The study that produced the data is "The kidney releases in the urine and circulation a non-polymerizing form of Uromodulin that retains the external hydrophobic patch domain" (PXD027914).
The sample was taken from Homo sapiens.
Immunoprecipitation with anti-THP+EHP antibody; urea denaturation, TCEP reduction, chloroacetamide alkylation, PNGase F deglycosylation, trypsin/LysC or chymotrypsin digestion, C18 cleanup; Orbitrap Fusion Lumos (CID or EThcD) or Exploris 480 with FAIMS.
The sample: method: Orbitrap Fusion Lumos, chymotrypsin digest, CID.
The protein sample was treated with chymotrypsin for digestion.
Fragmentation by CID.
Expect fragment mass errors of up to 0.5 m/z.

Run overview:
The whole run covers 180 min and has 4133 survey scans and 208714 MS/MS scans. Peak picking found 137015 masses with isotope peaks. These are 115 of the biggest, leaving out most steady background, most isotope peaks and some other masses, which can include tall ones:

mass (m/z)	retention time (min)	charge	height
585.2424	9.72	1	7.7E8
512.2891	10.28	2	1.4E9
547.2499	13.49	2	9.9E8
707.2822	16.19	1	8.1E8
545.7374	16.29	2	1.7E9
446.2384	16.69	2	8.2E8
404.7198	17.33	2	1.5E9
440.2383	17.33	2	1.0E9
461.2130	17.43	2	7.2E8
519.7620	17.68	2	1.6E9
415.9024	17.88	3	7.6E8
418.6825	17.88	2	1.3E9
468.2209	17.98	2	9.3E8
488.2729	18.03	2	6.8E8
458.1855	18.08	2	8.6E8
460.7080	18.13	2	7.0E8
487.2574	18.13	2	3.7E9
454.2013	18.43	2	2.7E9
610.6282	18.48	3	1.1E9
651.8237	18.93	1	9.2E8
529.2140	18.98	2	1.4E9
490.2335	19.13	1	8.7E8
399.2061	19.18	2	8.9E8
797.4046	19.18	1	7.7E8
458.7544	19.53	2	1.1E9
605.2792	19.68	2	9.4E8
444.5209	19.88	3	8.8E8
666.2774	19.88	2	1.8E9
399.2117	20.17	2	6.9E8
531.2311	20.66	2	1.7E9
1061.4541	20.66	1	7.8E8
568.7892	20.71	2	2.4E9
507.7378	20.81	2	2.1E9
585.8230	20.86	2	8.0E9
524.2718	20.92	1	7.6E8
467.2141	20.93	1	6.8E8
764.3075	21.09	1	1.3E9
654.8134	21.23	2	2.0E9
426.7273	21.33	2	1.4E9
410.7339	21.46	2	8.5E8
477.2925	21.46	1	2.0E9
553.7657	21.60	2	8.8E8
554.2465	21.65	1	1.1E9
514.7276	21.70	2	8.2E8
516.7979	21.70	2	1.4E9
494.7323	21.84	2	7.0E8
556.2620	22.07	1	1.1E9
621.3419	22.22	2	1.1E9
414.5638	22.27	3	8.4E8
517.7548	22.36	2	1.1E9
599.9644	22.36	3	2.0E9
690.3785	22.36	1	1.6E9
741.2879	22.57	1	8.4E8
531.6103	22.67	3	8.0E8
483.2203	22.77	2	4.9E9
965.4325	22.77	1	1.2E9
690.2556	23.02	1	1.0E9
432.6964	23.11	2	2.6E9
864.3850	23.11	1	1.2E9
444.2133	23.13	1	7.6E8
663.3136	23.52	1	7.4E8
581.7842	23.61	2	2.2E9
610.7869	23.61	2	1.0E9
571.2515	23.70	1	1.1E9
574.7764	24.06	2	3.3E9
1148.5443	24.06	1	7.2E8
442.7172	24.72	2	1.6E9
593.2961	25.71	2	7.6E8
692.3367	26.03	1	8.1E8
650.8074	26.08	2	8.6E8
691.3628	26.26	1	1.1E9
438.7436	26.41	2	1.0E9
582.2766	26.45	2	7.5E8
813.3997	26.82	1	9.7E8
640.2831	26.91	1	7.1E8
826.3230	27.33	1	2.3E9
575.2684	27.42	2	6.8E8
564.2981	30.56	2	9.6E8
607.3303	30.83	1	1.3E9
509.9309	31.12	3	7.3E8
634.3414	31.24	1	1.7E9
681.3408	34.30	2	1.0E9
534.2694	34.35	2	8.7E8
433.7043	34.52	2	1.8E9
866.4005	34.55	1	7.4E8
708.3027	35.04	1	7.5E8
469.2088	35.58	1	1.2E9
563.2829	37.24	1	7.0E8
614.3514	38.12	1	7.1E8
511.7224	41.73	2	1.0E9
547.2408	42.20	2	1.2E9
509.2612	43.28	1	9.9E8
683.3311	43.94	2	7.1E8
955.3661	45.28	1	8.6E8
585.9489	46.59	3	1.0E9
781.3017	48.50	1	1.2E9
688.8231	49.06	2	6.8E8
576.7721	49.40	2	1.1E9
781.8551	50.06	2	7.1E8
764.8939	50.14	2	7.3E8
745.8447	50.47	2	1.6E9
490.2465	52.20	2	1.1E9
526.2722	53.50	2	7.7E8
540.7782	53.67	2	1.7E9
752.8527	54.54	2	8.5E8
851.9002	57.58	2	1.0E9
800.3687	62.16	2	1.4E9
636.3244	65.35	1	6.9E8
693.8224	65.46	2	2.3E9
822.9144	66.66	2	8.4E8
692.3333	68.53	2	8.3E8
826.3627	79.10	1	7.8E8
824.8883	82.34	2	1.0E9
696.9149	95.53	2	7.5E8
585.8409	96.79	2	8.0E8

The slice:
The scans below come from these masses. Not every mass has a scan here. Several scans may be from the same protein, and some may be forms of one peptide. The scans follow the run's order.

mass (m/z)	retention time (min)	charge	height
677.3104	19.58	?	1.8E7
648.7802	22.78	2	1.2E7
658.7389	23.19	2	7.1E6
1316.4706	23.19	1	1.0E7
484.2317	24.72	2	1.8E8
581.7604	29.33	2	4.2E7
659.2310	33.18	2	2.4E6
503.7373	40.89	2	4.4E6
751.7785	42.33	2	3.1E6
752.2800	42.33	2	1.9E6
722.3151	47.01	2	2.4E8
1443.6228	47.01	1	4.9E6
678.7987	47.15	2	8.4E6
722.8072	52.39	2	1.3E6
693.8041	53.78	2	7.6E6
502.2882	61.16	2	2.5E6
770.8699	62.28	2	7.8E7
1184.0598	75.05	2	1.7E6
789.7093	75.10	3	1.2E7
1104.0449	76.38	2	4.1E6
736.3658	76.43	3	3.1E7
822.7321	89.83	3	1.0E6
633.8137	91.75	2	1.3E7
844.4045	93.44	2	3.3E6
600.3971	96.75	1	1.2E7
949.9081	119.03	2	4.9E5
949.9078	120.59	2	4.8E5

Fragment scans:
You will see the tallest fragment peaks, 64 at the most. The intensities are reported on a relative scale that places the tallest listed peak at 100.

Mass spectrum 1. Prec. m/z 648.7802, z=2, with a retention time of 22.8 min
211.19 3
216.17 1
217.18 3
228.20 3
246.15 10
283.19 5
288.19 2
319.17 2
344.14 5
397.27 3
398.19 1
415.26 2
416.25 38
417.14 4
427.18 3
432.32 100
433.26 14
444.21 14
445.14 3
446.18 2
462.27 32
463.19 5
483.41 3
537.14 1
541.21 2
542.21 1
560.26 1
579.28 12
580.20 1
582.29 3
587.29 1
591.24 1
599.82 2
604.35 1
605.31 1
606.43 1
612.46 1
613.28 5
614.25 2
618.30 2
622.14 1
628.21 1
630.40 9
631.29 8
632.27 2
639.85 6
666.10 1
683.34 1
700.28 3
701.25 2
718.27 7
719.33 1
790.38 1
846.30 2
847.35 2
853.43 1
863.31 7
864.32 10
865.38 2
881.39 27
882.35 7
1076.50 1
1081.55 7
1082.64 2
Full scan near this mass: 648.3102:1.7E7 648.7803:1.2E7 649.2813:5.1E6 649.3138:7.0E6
Leading candidate: SQNC[+57.0215]DIYPGKD
Posterior probability: 99%
Protein: Kininogen-1 (KNG1, P01042)
Ions assigned:
ion	m/z
y4	416.25
y4 M+1	417.14
a4	462.27
y5	579.28
y5 M+1	580.20
b10++	582.29
parent-H2O++	639.85
b6-H2O	700.28
b6	718.27
b6 M+1	719.33
b7-H2O	863.31
b7-NH3	864.32
b7-NH3 M+1	865.38
b7	881.39
b7 M+1	882.35
y9	1081.55
y9 M+1	1082.64

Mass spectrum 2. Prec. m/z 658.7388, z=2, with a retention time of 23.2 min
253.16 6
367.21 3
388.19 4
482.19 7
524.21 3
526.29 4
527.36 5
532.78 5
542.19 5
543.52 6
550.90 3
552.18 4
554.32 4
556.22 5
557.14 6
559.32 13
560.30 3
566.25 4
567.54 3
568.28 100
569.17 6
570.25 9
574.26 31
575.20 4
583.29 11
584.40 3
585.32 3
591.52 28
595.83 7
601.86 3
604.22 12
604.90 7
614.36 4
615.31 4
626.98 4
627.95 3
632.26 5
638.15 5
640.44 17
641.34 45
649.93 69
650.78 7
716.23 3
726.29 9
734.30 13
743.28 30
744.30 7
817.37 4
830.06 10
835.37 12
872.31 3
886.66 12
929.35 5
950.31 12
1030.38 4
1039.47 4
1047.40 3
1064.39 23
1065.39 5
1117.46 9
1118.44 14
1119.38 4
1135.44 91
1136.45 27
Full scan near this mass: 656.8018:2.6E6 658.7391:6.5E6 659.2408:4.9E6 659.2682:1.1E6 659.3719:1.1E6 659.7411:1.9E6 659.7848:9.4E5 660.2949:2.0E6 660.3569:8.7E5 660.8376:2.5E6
Leading candidate: NGDTGEC[+57.0215]TDNAY
Posterior probability: 99%
Protein: Kininogen-1 (KNG1, P01042)
Ions assigned:
ion	m/z
y2	253.16
y3	367.21
b4	388.19
y4	482.19
b6-H2O	556.22
b6-NH3	557.14
y5-NH3	566.25
b6	574.26
b6 M+1	575.20
y5	583.29
y5 M+1	584.40
parent-H2O++	649.93
b7-H2O	716.23
y6-NH3	726.29
b7	734.30
y6	743.28
y6 M+1	744.30
b8-H2O	817.37
b8	835.37
y7	872.31
y8	929.35
b9	950.31
y9	1030.38
b10-NH3	1047.40
b10	1064.39
b10 M+1	1065.39
b11-H2O	1117.46
b11-NH3	1118.44
b11-NH3 M+1	1119.38
b11	1135.44
b11 M+1	1136.45

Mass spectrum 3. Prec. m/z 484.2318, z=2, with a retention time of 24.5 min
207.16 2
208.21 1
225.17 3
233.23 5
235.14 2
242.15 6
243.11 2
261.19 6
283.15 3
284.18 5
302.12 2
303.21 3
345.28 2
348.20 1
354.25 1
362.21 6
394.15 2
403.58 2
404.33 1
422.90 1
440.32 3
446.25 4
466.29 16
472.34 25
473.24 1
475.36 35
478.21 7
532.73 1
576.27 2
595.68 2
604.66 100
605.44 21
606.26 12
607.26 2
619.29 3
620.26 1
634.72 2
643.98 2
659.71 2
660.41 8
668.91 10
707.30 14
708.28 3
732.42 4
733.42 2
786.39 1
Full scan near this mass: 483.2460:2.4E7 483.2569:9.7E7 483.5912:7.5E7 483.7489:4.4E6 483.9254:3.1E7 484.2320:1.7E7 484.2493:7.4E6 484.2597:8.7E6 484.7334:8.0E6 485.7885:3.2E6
Leading candidate: FLTPDC[+57.0215]KS
Posterior probability: 50%
Protein: Kininogen-1 (KNG1, P01042), if the peptide is right
Ions assigned:
ion	m/z
a2	233.23
b2	261.19
b3	362.21
parent-H2O++	475.36
y6	707.30
y6 M+1	708.28

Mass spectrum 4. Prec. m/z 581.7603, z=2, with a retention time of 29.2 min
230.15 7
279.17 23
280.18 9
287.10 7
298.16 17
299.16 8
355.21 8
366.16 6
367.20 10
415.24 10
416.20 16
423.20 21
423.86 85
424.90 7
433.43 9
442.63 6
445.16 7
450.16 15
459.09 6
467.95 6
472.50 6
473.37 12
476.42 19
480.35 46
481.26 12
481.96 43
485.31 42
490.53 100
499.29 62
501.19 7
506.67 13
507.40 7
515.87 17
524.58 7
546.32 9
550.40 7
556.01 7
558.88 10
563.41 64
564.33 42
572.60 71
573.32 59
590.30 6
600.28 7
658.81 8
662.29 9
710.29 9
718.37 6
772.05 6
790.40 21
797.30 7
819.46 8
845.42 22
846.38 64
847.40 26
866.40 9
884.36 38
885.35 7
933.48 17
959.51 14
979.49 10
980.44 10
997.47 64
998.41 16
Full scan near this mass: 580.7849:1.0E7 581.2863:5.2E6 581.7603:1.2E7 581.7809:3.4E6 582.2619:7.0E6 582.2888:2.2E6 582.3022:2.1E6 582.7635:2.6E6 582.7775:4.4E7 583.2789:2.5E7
Leading candidate: NN[+0.9840]NTQHSSLF
Posterior probability: 75%
Other contenders: N[+0.9840]NNTQHSSLF - 25%
Protein: Kininogen-1 (KNG1, P01042)
Ions assigned (first sequence):
ion	m/z
b2	230.15
y2	279.17
y3	366.16
b4	445.16
b9++	499.29
y9-H2O++	515.87
parent-H2O++	572.60
y5	590.30
b6	710.29
y6	718.37
b7	797.30
y7	819.46
b8-H2O	866.40
b8	884.36
b8 M+1	885.35
y8	933.48
b9-H2O	979.49
b9-NH3	980.44
b9	997.47
b9 M+1	998.41

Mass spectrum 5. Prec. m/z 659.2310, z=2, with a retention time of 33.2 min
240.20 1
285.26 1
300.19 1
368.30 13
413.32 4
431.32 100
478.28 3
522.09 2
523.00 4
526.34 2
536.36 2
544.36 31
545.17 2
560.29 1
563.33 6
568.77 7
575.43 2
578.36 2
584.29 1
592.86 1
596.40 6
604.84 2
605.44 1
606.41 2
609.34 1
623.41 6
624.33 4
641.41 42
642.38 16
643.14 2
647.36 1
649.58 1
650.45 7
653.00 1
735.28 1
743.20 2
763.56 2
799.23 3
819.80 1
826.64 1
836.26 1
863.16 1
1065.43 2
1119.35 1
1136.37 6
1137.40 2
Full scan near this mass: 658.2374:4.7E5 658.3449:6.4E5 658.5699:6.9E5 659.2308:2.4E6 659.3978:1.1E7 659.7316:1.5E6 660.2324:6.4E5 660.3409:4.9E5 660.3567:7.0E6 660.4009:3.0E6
Leading candidate: N[+0.9840]GDTGEC[+57.0215]TDNAY
Posterior probability: 80%
Protein: Kininogen-1 (KNG1, P01042), if the peptide is right
Ions assigned:
ion	m/z
b7++	368.30
b6	575.43
parent-H2O++	650.45
b11	1136.37
b11 M+1	1137.40

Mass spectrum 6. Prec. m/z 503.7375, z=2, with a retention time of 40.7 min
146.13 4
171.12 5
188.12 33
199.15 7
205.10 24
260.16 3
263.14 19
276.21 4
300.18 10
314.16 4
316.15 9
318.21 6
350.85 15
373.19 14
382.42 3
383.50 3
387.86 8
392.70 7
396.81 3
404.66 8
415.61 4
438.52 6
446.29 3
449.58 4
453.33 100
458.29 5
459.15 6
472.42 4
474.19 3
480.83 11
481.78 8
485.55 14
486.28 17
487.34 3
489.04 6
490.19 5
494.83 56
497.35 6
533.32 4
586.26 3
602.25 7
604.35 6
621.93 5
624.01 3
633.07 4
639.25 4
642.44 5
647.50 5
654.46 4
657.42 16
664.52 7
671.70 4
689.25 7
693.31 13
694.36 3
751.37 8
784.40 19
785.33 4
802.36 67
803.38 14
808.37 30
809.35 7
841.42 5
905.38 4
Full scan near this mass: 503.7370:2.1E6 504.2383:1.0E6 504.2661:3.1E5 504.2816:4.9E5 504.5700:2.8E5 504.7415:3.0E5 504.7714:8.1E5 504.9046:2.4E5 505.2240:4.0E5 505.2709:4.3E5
Leading candidate: TPDC[+57.0215]KSLW
Posterior probability: 99%
Protein: Kininogen-1 (KNG1, P01042)
Ions assigned:
ion	m/z
a2	171.12
b2	199.15
y1	205.10
y2-H2O	300.18
b3	314.16
y2	318.21
y6++	404.66
y7++	453.33
b4	474.19
parent-H2O++	494.83
y4	533.32
b5	602.25
b6	689.25
y5	693.31
y5 M+1	694.36
b7-H2O	784.40
b7	802.36
b7 M+1	803.38
y6	808.37
y6 M+1	809.35
y7	905.38

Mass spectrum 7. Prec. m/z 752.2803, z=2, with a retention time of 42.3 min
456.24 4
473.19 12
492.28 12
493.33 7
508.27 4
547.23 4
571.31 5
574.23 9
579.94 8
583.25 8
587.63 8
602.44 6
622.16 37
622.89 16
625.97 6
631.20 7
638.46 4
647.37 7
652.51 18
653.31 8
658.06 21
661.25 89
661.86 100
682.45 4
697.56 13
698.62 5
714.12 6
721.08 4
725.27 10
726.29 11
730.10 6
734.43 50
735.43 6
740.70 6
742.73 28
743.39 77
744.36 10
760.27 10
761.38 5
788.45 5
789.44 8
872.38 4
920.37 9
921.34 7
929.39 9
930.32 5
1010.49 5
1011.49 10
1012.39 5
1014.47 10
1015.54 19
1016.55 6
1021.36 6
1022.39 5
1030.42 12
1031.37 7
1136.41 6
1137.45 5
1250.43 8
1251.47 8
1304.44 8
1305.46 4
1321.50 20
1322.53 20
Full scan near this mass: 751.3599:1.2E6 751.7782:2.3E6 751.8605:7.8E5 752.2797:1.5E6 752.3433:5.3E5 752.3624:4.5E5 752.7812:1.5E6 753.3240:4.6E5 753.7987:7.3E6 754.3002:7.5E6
Leading candidate: WNGDTGEC[+57.0215]TDNAY selected as M+1
Posterior probability: 99%
Protein: Kininogen-1 (KNG1, P01042)
Ions assigned:
ion	m/z
b4-NH3	456.24
b4	473.19
b5	574.23
y5	583.25
b6	631.20
y6-H2O	725.27
y6-NH3	726.29
parent-H2O++	742.73
b7	760.27
b7 M+1	761.38
y7	872.38
b8	920.37
b8 M+1	921.34
y8	929.39
y8 M+1	930.32
b9	1021.36
b9 M+1	1022.39
y9	1030.42
y9 M+1	1031.37
b10	1136.41
b10 M+1	1137.45
b11	1250.43
b12-NH3	1304.44
b12-NH3 M+1	1305.46
b12	1321.50
b12 M+1	1322.53

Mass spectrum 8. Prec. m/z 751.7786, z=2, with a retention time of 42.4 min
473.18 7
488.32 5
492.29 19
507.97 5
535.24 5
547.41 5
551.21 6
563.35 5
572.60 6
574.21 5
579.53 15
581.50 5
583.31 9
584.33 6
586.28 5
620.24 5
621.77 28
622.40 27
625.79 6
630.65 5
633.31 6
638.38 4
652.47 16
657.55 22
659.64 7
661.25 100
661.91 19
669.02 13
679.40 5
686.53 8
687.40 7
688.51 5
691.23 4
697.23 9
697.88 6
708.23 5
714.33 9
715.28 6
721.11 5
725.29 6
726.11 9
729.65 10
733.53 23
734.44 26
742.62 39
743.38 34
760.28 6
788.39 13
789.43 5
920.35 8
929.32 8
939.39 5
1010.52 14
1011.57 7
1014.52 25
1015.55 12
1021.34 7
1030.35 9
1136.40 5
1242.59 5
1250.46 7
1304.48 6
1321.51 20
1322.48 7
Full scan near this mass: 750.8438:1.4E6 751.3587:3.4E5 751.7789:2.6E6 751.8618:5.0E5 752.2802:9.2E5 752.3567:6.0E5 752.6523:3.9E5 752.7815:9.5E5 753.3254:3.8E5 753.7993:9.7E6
Compared with scan 2, the neutral mass is about 186.08 Da heavier. The peaks in common include that scan's y5, y8 and y9. Shifted by that mass: scan 2's b4 to 574.21 (b5 here), b6 to 760.28 (b7 here), b7 to 920.35 (b8 here), b8 to 1021.34 (b9 here), b9 to 1136.40 (b10 here).
Leading candidate: WNGDTGEC[+57.0215]TDNAY
Posterior probability: 99%
Protein: Kininogen-1 (KNG1, P01042)
Ions assigned:
ion	m/z
b4	473.18
b5	574.21
y5	583.31
y6-H2O	725.29
parent-H2O++	742.62
b7	760.28
b8	920.35
y8	929.32
b9	1021.34
y9	1030.35
b10	1136.40
b11	1250.46
b12-NH3	1304.48
b12	1321.51
b12 M+1	1322.48

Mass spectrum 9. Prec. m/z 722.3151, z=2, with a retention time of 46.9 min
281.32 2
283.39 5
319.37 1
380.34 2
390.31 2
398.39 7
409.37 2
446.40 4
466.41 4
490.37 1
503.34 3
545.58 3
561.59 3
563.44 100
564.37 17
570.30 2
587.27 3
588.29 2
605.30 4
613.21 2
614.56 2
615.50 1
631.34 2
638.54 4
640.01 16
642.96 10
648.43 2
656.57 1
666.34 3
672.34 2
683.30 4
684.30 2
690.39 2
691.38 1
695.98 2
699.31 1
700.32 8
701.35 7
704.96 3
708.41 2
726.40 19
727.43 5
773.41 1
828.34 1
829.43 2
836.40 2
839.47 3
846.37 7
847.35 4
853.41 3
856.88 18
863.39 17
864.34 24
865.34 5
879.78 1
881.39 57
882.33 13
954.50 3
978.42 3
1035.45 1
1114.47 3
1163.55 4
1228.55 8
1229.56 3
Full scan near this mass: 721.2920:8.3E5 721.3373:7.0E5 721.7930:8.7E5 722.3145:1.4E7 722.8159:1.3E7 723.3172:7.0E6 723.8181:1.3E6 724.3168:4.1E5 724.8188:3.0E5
Relative to scan 1, the neutral mass is about 147.07 Da heavier. Recurring here: scan 1's b7. Shifted by that mass: scan 1's y4 to 563.44 (y5 here), y5 to 726.40 (y6 here), y9 to 1228.55 (y10 here).
Leading candidate: SQNC[+57.0215]DIYPGKDF
Posterior probability: 99%
Protein: Kininogen-1 (KNG1, P01042)
Ions assigned:
ion	m/z
y4	466.41
y5	563.44
y5 M+1	564.37
b5-H2O	587.27
b5	605.30
b11++	640.01
a6	690.39
b6-H2O	700.32
y6	726.40
y6 M+1	727.43
y7	839.47
a7	853.41
b7-H2O	863.39
b7-NH3	864.34
b7-NH3 M+1	865.34
b7	881.39
b7 M+1	882.33
y8	954.50
b8	978.42
b9	1035.45
y9	1114.47
b10	1163.55
y10	1228.55
y10 M+1	1229.56

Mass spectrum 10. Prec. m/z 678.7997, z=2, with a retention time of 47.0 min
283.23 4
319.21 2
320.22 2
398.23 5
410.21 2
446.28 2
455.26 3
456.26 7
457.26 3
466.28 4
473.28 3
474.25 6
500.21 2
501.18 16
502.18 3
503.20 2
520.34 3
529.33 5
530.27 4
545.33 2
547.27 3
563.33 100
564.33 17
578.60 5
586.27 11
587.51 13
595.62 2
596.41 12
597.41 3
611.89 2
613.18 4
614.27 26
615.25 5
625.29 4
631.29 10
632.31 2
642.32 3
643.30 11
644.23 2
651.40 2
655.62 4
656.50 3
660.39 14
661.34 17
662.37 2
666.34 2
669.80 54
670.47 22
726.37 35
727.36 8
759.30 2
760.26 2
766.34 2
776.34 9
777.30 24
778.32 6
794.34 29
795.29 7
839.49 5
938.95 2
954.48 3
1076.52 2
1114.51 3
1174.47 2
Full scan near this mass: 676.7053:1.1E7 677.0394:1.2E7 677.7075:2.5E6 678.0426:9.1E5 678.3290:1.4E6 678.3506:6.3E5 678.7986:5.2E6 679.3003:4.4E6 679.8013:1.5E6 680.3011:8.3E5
Against scan 9, the neutral mass is about 87.03 Da lighter. Shared peaks include that scan's y4, y5, y6, y7, y8 and y9. Shifted by that mass, divided by the ion's charge: scan 9's b7 to 794.34 (b6 here), b10 to 1076.52 (b9 here), b11++ to 596.41 (b10++ here).
Leading candidate: QNC[+57.0215]DIYPGKDF
Posterior probability: 99%
Protein: Kininogen-1 (KNG1, P01042)
Ions assigned:
ion	m/z
y4	466.28
b4-H2O	500.21
b4-NH3	501.18
b4-NH3 M+1	502.18
y5-H2O	545.33
y5	563.33
y5 M+1	564.33
b10++	596.41
b5-H2O	613.18
b5-NH3	614.27
b5-NH3 M+1	615.25
b5	631.29
b5 M+1	632.31
parent-H2O++	669.80
y6	726.37
y6 M+1	727.36
b6-H2O	776.34
b6-NH3	777.30
b6-NH3 M+1	778.32
b6	794.34
b6 M+1	795.29
y7	839.49
y8	954.48
b9	1076.52
y9	1114.51
b10-NH3	1174.47

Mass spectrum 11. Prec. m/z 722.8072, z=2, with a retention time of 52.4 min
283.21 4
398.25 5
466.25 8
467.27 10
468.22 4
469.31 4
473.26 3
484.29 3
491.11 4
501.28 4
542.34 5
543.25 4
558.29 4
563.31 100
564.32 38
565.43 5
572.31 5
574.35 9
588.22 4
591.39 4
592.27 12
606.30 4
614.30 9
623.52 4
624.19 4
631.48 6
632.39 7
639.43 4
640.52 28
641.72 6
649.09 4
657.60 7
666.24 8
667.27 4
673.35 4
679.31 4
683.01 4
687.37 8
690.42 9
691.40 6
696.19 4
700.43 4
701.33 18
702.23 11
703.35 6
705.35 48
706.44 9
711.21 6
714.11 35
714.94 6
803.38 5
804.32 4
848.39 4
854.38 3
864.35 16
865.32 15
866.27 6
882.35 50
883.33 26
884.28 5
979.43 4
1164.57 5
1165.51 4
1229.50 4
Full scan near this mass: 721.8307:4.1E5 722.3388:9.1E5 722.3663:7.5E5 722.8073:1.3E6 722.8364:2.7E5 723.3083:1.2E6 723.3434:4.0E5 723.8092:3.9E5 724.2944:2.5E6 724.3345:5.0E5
Against scan 10, this peptide measures about 88.01 Da heavier. Shared peaks include scan 10's y4 and y5. Moved by the same mass, divided by the ion's charge: that scan's b6 to 882.35 (b7 here), b9 to 1164.57 (b10 here), b10++ to 640.52 (b11++ here).
Leading candidate: SQN[+0.9840]C[+57.0215]DIYPGKDF
Posterior probability: 95%
Protein: Kininogen-1 (KNG1, P01042)
Ions assigned:
ion	m/z
y4	466.25
b4-H2O	473.26
b4	491.11
y5	563.31
y5 M+1	564.32
b5-H2O	588.22
b11++	640.52
b6-H2O	701.33
parent-H2O++	714.11
a7	854.38
b7-H2O	864.35
b7	882.35
b7 M+1	883.33
b8	979.43
b10	1164.57
b10 M+1	1165.51
y10	1229.50

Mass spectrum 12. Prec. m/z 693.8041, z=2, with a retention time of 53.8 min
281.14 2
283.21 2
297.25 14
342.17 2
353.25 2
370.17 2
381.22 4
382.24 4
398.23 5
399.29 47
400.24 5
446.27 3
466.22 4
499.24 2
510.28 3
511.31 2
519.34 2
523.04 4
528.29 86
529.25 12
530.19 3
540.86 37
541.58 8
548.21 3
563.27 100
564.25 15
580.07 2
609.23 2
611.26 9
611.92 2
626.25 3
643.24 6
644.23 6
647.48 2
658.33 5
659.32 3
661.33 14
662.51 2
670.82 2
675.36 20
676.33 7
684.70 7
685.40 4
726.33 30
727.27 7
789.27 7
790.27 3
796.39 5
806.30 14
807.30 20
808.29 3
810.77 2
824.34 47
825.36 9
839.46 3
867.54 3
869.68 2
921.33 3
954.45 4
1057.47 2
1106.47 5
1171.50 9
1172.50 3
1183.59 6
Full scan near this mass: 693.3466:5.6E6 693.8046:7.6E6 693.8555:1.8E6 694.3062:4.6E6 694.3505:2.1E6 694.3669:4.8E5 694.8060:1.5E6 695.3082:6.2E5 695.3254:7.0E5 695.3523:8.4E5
Against scan 9, the neutral mass is about 57.02 Da lighter. The peaks in common include scan 9's y4, y5, y6, y7 and y8. Shifted by that mass, divided by the ion's charge: that scan's b5 to 548.21, b7 to 824.34, b8 to 921.33, b10 to 1106.47, b11++ to 611.26.
Leading candidate: SQNCDIYPGKDF
Posterior probability: 99%
Protein: Kininogen-1 (KNG1, P01042)
Ions assigned:
ion	m/z
y2	281.14
y4	466.22
b5	548.21
y5	563.27
y5 M+1	564.25
b11++	611.26
b6-H2O	643.24
b6-NH3	644.23
b6	661.33
b6 M+1	662.51
y6	726.33
y6 M+1	727.27
b7-H2O	806.30
b7-NH3	807.30
b7-NH3 M+1	808.29
b7	824.34
b7 M+1	825.36
y7	839.46
b8	921.33
y8	954.45
y9	1057.47
b10	1106.47
y10	1171.50
y10 M+1	1172.50

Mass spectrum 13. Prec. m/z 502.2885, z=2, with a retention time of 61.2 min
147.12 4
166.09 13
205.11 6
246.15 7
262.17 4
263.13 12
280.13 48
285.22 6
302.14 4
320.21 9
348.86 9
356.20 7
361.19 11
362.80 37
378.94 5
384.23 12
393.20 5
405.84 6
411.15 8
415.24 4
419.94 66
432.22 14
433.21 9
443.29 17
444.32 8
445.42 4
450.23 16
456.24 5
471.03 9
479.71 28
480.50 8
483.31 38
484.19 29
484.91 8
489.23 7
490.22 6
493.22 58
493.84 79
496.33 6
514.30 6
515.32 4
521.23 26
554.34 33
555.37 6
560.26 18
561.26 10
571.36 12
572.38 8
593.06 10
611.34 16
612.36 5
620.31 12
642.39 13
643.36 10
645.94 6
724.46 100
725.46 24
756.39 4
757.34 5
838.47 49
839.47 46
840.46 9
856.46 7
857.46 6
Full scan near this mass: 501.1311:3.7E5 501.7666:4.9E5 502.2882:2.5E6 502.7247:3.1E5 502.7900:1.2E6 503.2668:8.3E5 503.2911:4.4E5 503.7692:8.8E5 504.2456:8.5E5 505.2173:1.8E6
Leading candidate: RQVVAGLNF
Posterior probability: 99%
Protein: Kininogen-1 (KNG1, P01042)
Ions assigned:
ion	m/z
y1	166.09
y2-H2O	262.17
y2-NH3	263.13
y2	280.13
b2	285.22
a3	356.20
b7++	362.80
b3	384.23
y3	393.20
b8++	419.94
y4-H2O	432.22
y4	450.23
b4	483.31
parent-H2O++	493.22
y5	521.23
b5	554.34
b5 M+1	555.37
b6	611.34
b6 M+1	612.36
y6	620.31
b7	724.46
b7 M+1	725.46
b8	838.47

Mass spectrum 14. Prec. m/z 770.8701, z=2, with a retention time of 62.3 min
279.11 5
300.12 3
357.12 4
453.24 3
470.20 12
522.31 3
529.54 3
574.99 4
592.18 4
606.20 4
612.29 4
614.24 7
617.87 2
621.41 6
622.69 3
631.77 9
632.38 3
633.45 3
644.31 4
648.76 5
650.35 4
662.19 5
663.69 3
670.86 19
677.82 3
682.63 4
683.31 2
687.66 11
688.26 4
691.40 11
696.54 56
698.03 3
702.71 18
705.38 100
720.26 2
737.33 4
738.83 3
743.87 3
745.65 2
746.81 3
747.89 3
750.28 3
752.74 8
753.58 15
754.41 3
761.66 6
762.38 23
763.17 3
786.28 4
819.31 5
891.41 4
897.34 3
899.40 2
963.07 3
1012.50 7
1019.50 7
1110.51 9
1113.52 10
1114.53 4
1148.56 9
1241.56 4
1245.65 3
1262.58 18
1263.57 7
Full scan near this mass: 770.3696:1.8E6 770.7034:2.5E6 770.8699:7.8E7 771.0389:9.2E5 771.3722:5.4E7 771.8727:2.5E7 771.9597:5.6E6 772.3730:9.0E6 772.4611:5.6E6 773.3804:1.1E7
Leading candidate: SIVQTN[+0.9840]C[+57.0215]SKENFL
Posterior probability: 99%
Protein: Kininogen-1 (KNG1, P01042)
Ions assigned:
ion	m/z
y2	279.11
b3	300.12
y4	522.31
y10++	621.41
b11++	631.77
y5-H2O	632.38
b6	644.31
y5	650.35
y11++	670.86
b12-H2O++	696.54
b12++	705.38
y6	737.33
b7-H2O	786.28
b8	891.41
y7	897.34
y8	1012.50
b9	1019.50
y9	1113.52
y9 M+1	1114.53
b10	1148.56
y10	1241.56
b11-NH3	1245.65
b11	1262.58
b11 M+1	1263.57

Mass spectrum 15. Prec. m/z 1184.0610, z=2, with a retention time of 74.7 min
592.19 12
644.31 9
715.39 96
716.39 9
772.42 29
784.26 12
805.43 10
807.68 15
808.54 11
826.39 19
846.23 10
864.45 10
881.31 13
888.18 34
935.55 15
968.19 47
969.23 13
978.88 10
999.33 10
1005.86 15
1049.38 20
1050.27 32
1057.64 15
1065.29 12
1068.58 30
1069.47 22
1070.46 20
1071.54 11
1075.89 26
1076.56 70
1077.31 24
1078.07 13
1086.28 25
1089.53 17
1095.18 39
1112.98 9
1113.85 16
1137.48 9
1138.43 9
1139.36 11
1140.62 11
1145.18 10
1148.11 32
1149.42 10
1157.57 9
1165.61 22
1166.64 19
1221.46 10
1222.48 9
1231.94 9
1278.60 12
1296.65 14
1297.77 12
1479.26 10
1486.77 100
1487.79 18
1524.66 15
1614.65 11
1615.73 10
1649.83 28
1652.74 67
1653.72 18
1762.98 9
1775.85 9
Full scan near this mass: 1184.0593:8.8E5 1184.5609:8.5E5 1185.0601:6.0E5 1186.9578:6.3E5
Against scan 9, this peptide measures about 923.49 Da heavier. The peaks in common include that scan's b7. Shifted by that mass: that scan's y5 to 1486.77 (y13 here), y6 to 1649.83 (y14 here), y7 to 1762.98 (y15 here).
Leading candidate: SQNC[+57.0215]DIYPGKDFVQPPTKIC[+57.0215]
Posterior probability: 99%
Protein: Kininogen-1 (KNG1, P01042)
Ions assigned:
ion	m/z
y6	715.39
y6 M+1	716.39
y7-NH3	826.39
b7	881.31
y18++	1076.56
y9	1089.53
b19++	1095.18
y19++	1140.62
b11	1278.60
y13	1486.77
y13 M+1	1487.79
b13	1524.66
y14	1649.83
b14	1652.74
b14 M+1	1653.72
y15	1762.98

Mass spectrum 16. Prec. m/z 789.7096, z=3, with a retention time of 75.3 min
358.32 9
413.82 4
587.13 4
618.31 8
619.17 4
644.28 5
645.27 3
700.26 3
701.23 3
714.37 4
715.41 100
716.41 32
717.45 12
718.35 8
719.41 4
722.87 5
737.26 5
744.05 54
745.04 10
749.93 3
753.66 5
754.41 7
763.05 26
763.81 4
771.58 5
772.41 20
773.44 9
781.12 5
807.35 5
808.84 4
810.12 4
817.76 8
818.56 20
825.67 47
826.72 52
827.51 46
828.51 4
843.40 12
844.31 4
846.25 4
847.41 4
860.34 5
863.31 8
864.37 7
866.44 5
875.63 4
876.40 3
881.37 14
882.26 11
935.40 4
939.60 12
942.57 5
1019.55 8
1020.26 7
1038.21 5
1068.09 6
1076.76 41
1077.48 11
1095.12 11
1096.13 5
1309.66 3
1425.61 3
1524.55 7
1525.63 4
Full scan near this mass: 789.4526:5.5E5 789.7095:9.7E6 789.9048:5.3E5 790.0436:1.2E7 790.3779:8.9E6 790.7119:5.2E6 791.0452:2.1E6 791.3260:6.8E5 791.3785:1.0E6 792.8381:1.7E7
Same neutral mass as scan 15, in a different charge state. Recurring here: scan 15's b7, b13, b19++, y6 and y18++.
Leading candidate: SQNC[+57.0215]DIYPGKDFVQPPTKIC[+57.0215]
Posterior probability: 99%
Protein: Kininogen-1 (KNG1, P01042)
Ions assigned:
ion	m/z
y6++	358.32
b5-H2O	587.13
y5	618.31
y5 M+1	619.17
b6-H2O	700.26
b6-NH3	701.23
y6	715.41
y6 M+1	716.41
y13++	744.05
b13++	763.05
y14++	825.67
b14++	826.72
y7	843.40
y7 M+1	844.31
b7-H2O	863.31
b15-H2O++	866.44
b15++	875.63
b7	881.37
y16++	939.60
y8	942.57
y17++	1019.55
y18++	1076.76
b19++	1095.12
b12	1425.61
b13	1524.55
b13 M+1	1525.63

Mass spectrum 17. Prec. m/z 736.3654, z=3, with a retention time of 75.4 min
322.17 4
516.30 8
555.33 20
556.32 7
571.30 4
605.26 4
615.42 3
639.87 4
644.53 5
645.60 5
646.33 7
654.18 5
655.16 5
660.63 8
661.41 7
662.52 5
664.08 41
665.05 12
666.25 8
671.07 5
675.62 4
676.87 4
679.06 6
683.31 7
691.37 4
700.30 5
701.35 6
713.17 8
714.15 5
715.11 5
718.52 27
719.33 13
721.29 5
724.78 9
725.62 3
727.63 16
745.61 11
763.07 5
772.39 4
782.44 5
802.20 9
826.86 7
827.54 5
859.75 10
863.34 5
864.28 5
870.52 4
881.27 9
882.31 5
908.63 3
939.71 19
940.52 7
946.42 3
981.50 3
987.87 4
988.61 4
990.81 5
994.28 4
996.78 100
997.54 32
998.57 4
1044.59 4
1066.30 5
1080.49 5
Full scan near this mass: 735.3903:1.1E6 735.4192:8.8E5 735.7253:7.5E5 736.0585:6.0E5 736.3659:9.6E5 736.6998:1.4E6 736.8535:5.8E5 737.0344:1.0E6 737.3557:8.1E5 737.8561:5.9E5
Compared with scan 16, the neutral mass is about 160.03 Da lighter. Shared peaks include scan 16's b7 and b14++. Shifted by that mass, divided by the ion's charge: scan 16's y6 to 555.33 (y5 here), y7 to 683.31 (y6 here), y8 to 782.44 (y7 here), y13++ to 664.08 (y12++ here), y14++ to 745.61 (y13++ here).
Leading candidate: SQNC[+57.0215]DIYPGKDFVQPPTKI
Posterior probability: 99%
Protein: Kininogen-1 (KNG1, P01042)
Ions assigned:
ion	m/z
y5	555.33
y5 M+1	556.32
b5	605.26
y11++	615.42
b11++	639.87
y12++	664.08
y6	683.31
b12++	713.17
y13++	745.61
y7	782.44
y14++	802.20
b14++	826.86
y15++	859.75
b7-H2O	863.34
b7	881.27
b7 M+1	882.31
y16++	939.71
y17++	996.78
y9	1044.59

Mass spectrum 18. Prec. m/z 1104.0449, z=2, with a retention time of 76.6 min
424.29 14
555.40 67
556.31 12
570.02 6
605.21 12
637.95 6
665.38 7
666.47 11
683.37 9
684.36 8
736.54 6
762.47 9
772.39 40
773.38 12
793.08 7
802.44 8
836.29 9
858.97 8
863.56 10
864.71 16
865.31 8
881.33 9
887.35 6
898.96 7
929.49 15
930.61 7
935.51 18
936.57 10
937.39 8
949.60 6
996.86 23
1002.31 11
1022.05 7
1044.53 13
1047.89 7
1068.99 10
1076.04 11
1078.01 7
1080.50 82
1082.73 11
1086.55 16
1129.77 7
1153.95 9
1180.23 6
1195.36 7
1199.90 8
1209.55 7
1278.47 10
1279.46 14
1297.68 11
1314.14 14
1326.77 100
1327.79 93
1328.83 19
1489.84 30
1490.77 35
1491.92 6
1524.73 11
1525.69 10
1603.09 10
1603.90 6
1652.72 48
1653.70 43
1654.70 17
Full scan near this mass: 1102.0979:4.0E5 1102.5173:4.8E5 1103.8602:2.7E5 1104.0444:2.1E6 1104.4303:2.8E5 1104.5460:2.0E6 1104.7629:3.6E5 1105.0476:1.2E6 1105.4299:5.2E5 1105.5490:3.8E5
Same neutral mass as scan 17, in a different charge state. Shared peaks include scan 17's b5, b7, y5, y6, y9, y14++ and y17++.
Leading candidate: SQNC[+57.0215]DIYPGKDFVQPPTKI
Posterior probability: 99%
Protein: Kininogen-1 (KNG1, P01042)
Ions assigned:
ion	m/z
y5	555.40
y5 M+1	556.31
b5	605.21
y6-H2O	665.38
y6-NH3	666.47
y6	683.37
y13-H2O++	736.54
y14-H2O++	793.08
y14++	802.44
b7	881.33
y8	929.49
y8 M+1	930.61
y17++	996.86
y9	1044.53
b11	1278.47
y12	1326.77
y12 M+1	1327.79
y13	1489.84
y13 M+1	1490.77
b13	1524.73
b13 M+1	1525.69
y14	1603.09
y14 M+1	1603.90
b14	1652.72
b14 M+1	1653.70

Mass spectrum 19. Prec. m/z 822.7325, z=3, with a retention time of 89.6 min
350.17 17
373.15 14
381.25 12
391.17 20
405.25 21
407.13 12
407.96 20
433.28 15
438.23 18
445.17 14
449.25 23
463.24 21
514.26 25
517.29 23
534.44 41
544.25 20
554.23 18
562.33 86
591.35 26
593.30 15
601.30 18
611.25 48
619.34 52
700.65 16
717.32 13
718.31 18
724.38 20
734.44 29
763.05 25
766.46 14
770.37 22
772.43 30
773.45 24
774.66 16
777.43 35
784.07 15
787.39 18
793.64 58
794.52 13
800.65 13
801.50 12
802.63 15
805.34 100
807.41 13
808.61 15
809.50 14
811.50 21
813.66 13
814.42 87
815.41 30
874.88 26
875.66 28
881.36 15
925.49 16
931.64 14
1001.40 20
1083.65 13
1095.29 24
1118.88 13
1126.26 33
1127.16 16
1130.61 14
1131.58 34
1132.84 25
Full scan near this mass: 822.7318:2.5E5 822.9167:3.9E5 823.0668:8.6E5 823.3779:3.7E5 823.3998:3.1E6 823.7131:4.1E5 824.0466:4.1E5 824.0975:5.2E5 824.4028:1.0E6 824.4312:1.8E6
Against scan 15, this peptide measures about 99.07 Da heavier. Shared peaks include scan 15's b7 and b19++. Shifted by that mass, divided by the ion's charge: that scan's y6 to 814.42 (y7 here), y18++ to 1126.26 (y19++ here).
Leading candidate: SQNC[+57.0215]DIYPGKDFVQPPTKIC[+57.0215]V
Posterior probability: 90%
Protein: Kininogen-1 (KNG1, P01042)
Ions assigned:
ion	m/z
y3-H2O	373.15
y3	391.17
y7++	407.96
y6	717.32
b6	718.31
b13++	763.05
y14++	793.64
y7	814.42
y7 M+1	815.41
y15++	874.88
b7	881.36
y8-NH3	925.49
y16++	931.64
b19++	1095.29
y19++	1126.26

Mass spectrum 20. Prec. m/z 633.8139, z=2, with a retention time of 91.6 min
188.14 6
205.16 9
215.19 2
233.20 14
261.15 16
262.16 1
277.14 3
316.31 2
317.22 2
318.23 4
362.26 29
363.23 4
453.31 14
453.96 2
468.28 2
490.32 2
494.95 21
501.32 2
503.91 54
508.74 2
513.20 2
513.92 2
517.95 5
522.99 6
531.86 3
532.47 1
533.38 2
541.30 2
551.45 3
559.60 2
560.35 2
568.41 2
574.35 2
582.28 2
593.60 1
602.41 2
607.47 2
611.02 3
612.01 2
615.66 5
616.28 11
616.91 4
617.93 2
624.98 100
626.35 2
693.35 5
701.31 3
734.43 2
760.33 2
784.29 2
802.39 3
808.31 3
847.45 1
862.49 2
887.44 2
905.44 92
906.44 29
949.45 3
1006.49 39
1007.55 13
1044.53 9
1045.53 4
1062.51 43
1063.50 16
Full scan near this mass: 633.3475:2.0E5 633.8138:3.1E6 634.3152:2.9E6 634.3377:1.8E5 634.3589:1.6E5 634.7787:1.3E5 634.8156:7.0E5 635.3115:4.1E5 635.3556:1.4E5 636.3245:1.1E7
Against scan 6, the neutral mass is about 260.15 Da heavier. The peaks in common include scan 6's y1, y2, y4, y5, y6, y7 and y7++. Moved by the same mass: scan 6's b3 to 574.35 (b5 here), b6 to 949.45 (b8 here), b7 to 1062.51 (b9 here).
Leading candidate: FLTPDC[+57.0215]KSLW
Posterior probability: 99%
Protein: Kininogen-1 (KNG1, P01042)
Ions assigned:
ion	m/z
y1	205.16
a2	233.20
b2	261.15
y2	318.23
b3	362.26
b3 M+1	363.23
y7++	453.31
y8-H2O++	494.95
y8++	503.91
y4	533.38
b5	574.35
parent-H2O++	624.98
y5	693.35
y6	808.31
y7	905.44
y7 M+1	906.44
b8	949.45
y8	1006.49
y8 M+1	1007.55
b9-H2O	1044.53
b9	1062.51
b9 M+1	1063.50

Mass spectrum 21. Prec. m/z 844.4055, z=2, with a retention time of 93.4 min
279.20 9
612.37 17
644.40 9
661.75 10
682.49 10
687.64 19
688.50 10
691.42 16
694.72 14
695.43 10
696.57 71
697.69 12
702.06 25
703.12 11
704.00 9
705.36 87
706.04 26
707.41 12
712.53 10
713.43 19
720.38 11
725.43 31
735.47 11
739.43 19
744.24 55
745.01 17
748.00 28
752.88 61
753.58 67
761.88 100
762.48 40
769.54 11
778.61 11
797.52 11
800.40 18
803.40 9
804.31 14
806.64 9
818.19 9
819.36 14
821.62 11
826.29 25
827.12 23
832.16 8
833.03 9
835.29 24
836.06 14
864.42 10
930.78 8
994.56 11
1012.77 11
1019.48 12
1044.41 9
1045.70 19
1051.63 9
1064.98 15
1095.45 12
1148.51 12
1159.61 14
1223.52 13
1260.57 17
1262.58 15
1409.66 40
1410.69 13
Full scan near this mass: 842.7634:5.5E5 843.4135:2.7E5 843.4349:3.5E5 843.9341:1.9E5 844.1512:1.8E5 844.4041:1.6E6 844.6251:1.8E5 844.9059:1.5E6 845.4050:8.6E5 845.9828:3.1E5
Compared with scan 14, the neutral mass is about 147.07 Da heavier. Shared peaks include scan 14's b6, b9, b10, b11 and b12++. Shifted by that mass, divided by the ion's charge: scan 14's y5 to 797.52 (y6 here), y7 to 1044.41 (y8 here), y8 to 1159.61 (y9 here), y9 to 1260.57 (y10 here), y11++ to 744.24 (y12++ here).
Leading candidate: SIVQTN[+0.9840]C[+57.0215]SKENFLF
Posterior probability: 99%
Protein: Kininogen-1 (KNG1, P01042)
Ions assigned:
ion	m/z
y2	279.20
b6	644.40
b12++	705.36
y12++	744.24
b13++	761.88
y6	797.52
b7	804.31
parent-H2O++	835.29
b9	1019.48
y8	1044.41
b10	1148.51
y9	1159.61
y10	1260.57
b11	1262.58
b12	1409.66
b12 M+1	1410.69

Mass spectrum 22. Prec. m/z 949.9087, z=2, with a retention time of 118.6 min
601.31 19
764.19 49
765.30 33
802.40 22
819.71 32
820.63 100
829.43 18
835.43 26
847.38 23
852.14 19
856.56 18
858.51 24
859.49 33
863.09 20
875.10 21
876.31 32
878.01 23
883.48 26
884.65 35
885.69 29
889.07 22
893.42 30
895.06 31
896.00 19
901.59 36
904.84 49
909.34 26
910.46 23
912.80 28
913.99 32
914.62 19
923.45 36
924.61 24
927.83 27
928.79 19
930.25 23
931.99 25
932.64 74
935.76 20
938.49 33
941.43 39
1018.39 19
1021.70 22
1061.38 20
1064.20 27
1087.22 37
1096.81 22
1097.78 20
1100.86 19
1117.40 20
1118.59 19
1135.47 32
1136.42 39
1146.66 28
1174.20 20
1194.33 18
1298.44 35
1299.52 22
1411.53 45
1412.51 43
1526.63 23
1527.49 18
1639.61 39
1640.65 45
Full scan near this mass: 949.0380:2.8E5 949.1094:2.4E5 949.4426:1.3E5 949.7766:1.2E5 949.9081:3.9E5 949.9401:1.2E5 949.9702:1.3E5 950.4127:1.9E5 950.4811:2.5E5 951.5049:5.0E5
Leading candidate: NGDTGEC[+57.0215]TDNAYIDIQL
Posterior probability: 90%
Protein: Kininogen-1 (KNG1, P01042)
Ions assigned:
ion	m/z
y5	601.31
y7	835.43
b11-H2O	1117.40
b11	1135.47
b12	1298.44
b12 M+1	1299.52
b13	1411.53
b13 M+1	1412.51
b14	1526.63
b14 M+1	1527.49
b15	1639.61
b15 M+1	1640.65

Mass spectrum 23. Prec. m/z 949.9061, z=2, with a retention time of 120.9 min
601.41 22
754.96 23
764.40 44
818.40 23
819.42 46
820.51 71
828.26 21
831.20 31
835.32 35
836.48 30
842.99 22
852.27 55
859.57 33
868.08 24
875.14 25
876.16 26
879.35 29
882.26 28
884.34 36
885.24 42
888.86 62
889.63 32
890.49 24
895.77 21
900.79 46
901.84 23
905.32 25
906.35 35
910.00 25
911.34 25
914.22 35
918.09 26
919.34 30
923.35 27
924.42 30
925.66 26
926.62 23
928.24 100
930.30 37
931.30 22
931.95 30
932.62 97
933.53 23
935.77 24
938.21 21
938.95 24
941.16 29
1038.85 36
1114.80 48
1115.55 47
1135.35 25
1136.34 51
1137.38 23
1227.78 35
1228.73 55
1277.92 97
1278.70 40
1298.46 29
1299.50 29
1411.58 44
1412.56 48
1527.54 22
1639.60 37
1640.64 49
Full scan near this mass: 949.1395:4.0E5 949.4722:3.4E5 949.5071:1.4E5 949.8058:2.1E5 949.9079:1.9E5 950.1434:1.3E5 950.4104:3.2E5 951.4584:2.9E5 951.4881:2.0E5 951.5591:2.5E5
The same precursor as scan 22, but 2 min later. Shared peaks include scan 22's b11, b12, b13, b15 and y5.
Leading candidate: NGDTGEC[+57.0215]TDNAYIDIQL
Posterior probability: 90%
Protein: Kininogen-1 (KNG1, P01042)
Ions assigned:
ion	m/z
y5	601.41
y6	764.40
y7-NH3 or b8-NH3	818.40
b8 or y7	835.32
parent-H2O++	941.16
b11	1135.35
b12	1298.46
b12 M+1	1299.50
b13	1411.58
b13 M+1	1412.56
b15	1639.60

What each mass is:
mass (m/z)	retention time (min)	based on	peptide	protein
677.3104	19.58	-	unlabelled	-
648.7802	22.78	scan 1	SQNC[+57.0215]DIYPGKD	KNG1
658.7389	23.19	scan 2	NGDTGEC[+57.0215]TDNAY	KNG1
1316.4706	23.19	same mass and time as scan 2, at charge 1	NGDTGEC[+57.0215]TDNAY	KNG1
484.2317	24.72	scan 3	FLTPDC[+57.0215]KS (only a guess)	KNG1, if the peptide is right
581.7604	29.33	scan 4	NN[+0.9840]NTQHSSLF (site uncertain)	KNG1
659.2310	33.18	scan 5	N[+0.9840]GDTGEC[+57.0215]TDNAY (uncertain)	KNG1, if the peptide is right
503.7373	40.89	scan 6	TPDC[+57.0215]KSLW	KNG1
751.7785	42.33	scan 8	WNGDTGEC[+57.0215]TDNAY	KNG1
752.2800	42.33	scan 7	WNGDTGEC[+57.0215]TDNAY selected as M+1	KNG1
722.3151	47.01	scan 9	SQNC[+57.0215]DIYPGKDF	KNG1
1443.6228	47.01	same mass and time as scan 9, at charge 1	SQNC[+57.0215]DIYPGKDF	KNG1
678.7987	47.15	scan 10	QNC[+57.0215]DIYPGKDF	KNG1
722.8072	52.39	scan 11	SQN[+0.9840]C[+57.0215]DIYPGKDF	KNG1
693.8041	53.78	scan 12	SQNCDIYPGKDF	KNG1
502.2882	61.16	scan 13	RQVVAGLNF	KNG1
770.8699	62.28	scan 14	SIVQTN[+0.9840]C[+57.0215]SKENFL	KNG1
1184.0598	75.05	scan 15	SQNC[+57.0215]DIYPGKDFVQPPTKIC[+57.0215]	KNG1
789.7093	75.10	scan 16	SQNC[+57.0215]DIYPGKDFVQPPTKIC[+57.0215]	KNG1
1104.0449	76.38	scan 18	SQNC[+57.0215]DIYPGKDFVQPPTKI	KNG1
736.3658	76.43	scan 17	SQNC[+57.0215]DIYPGKDFVQPPTKI	KNG1
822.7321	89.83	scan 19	SQNC[+57.0215]DIYPGKDFVQPPTKIC[+57.0215]V	KNG1
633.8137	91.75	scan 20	FLTPDC[+57.0215]KSLW	KNG1
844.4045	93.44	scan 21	SIVQTN[+0.9840]C[+57.0215]SKENFLF	KNG1
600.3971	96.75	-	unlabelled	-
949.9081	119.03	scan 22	NGDTGEC[+57.0215]TDNAYIDIQL	KNG1
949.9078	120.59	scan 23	NGDTGEC[+57.0215]TDNAYIDIQL	KNG1

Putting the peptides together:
- Scans 1, 2, 4, 6, 7, 8, 9, 10, 11, 12, 13, 14, 15, 16, 17, 18, 19, 20, 21, 22 and 23: 15 peptides of Kininogen-1 (KNG1, P01042). These scans cover residues 168-177, 187-195, 200-239 and 245-265 of its 644 residues. Scans 3 and 5 may belong here too.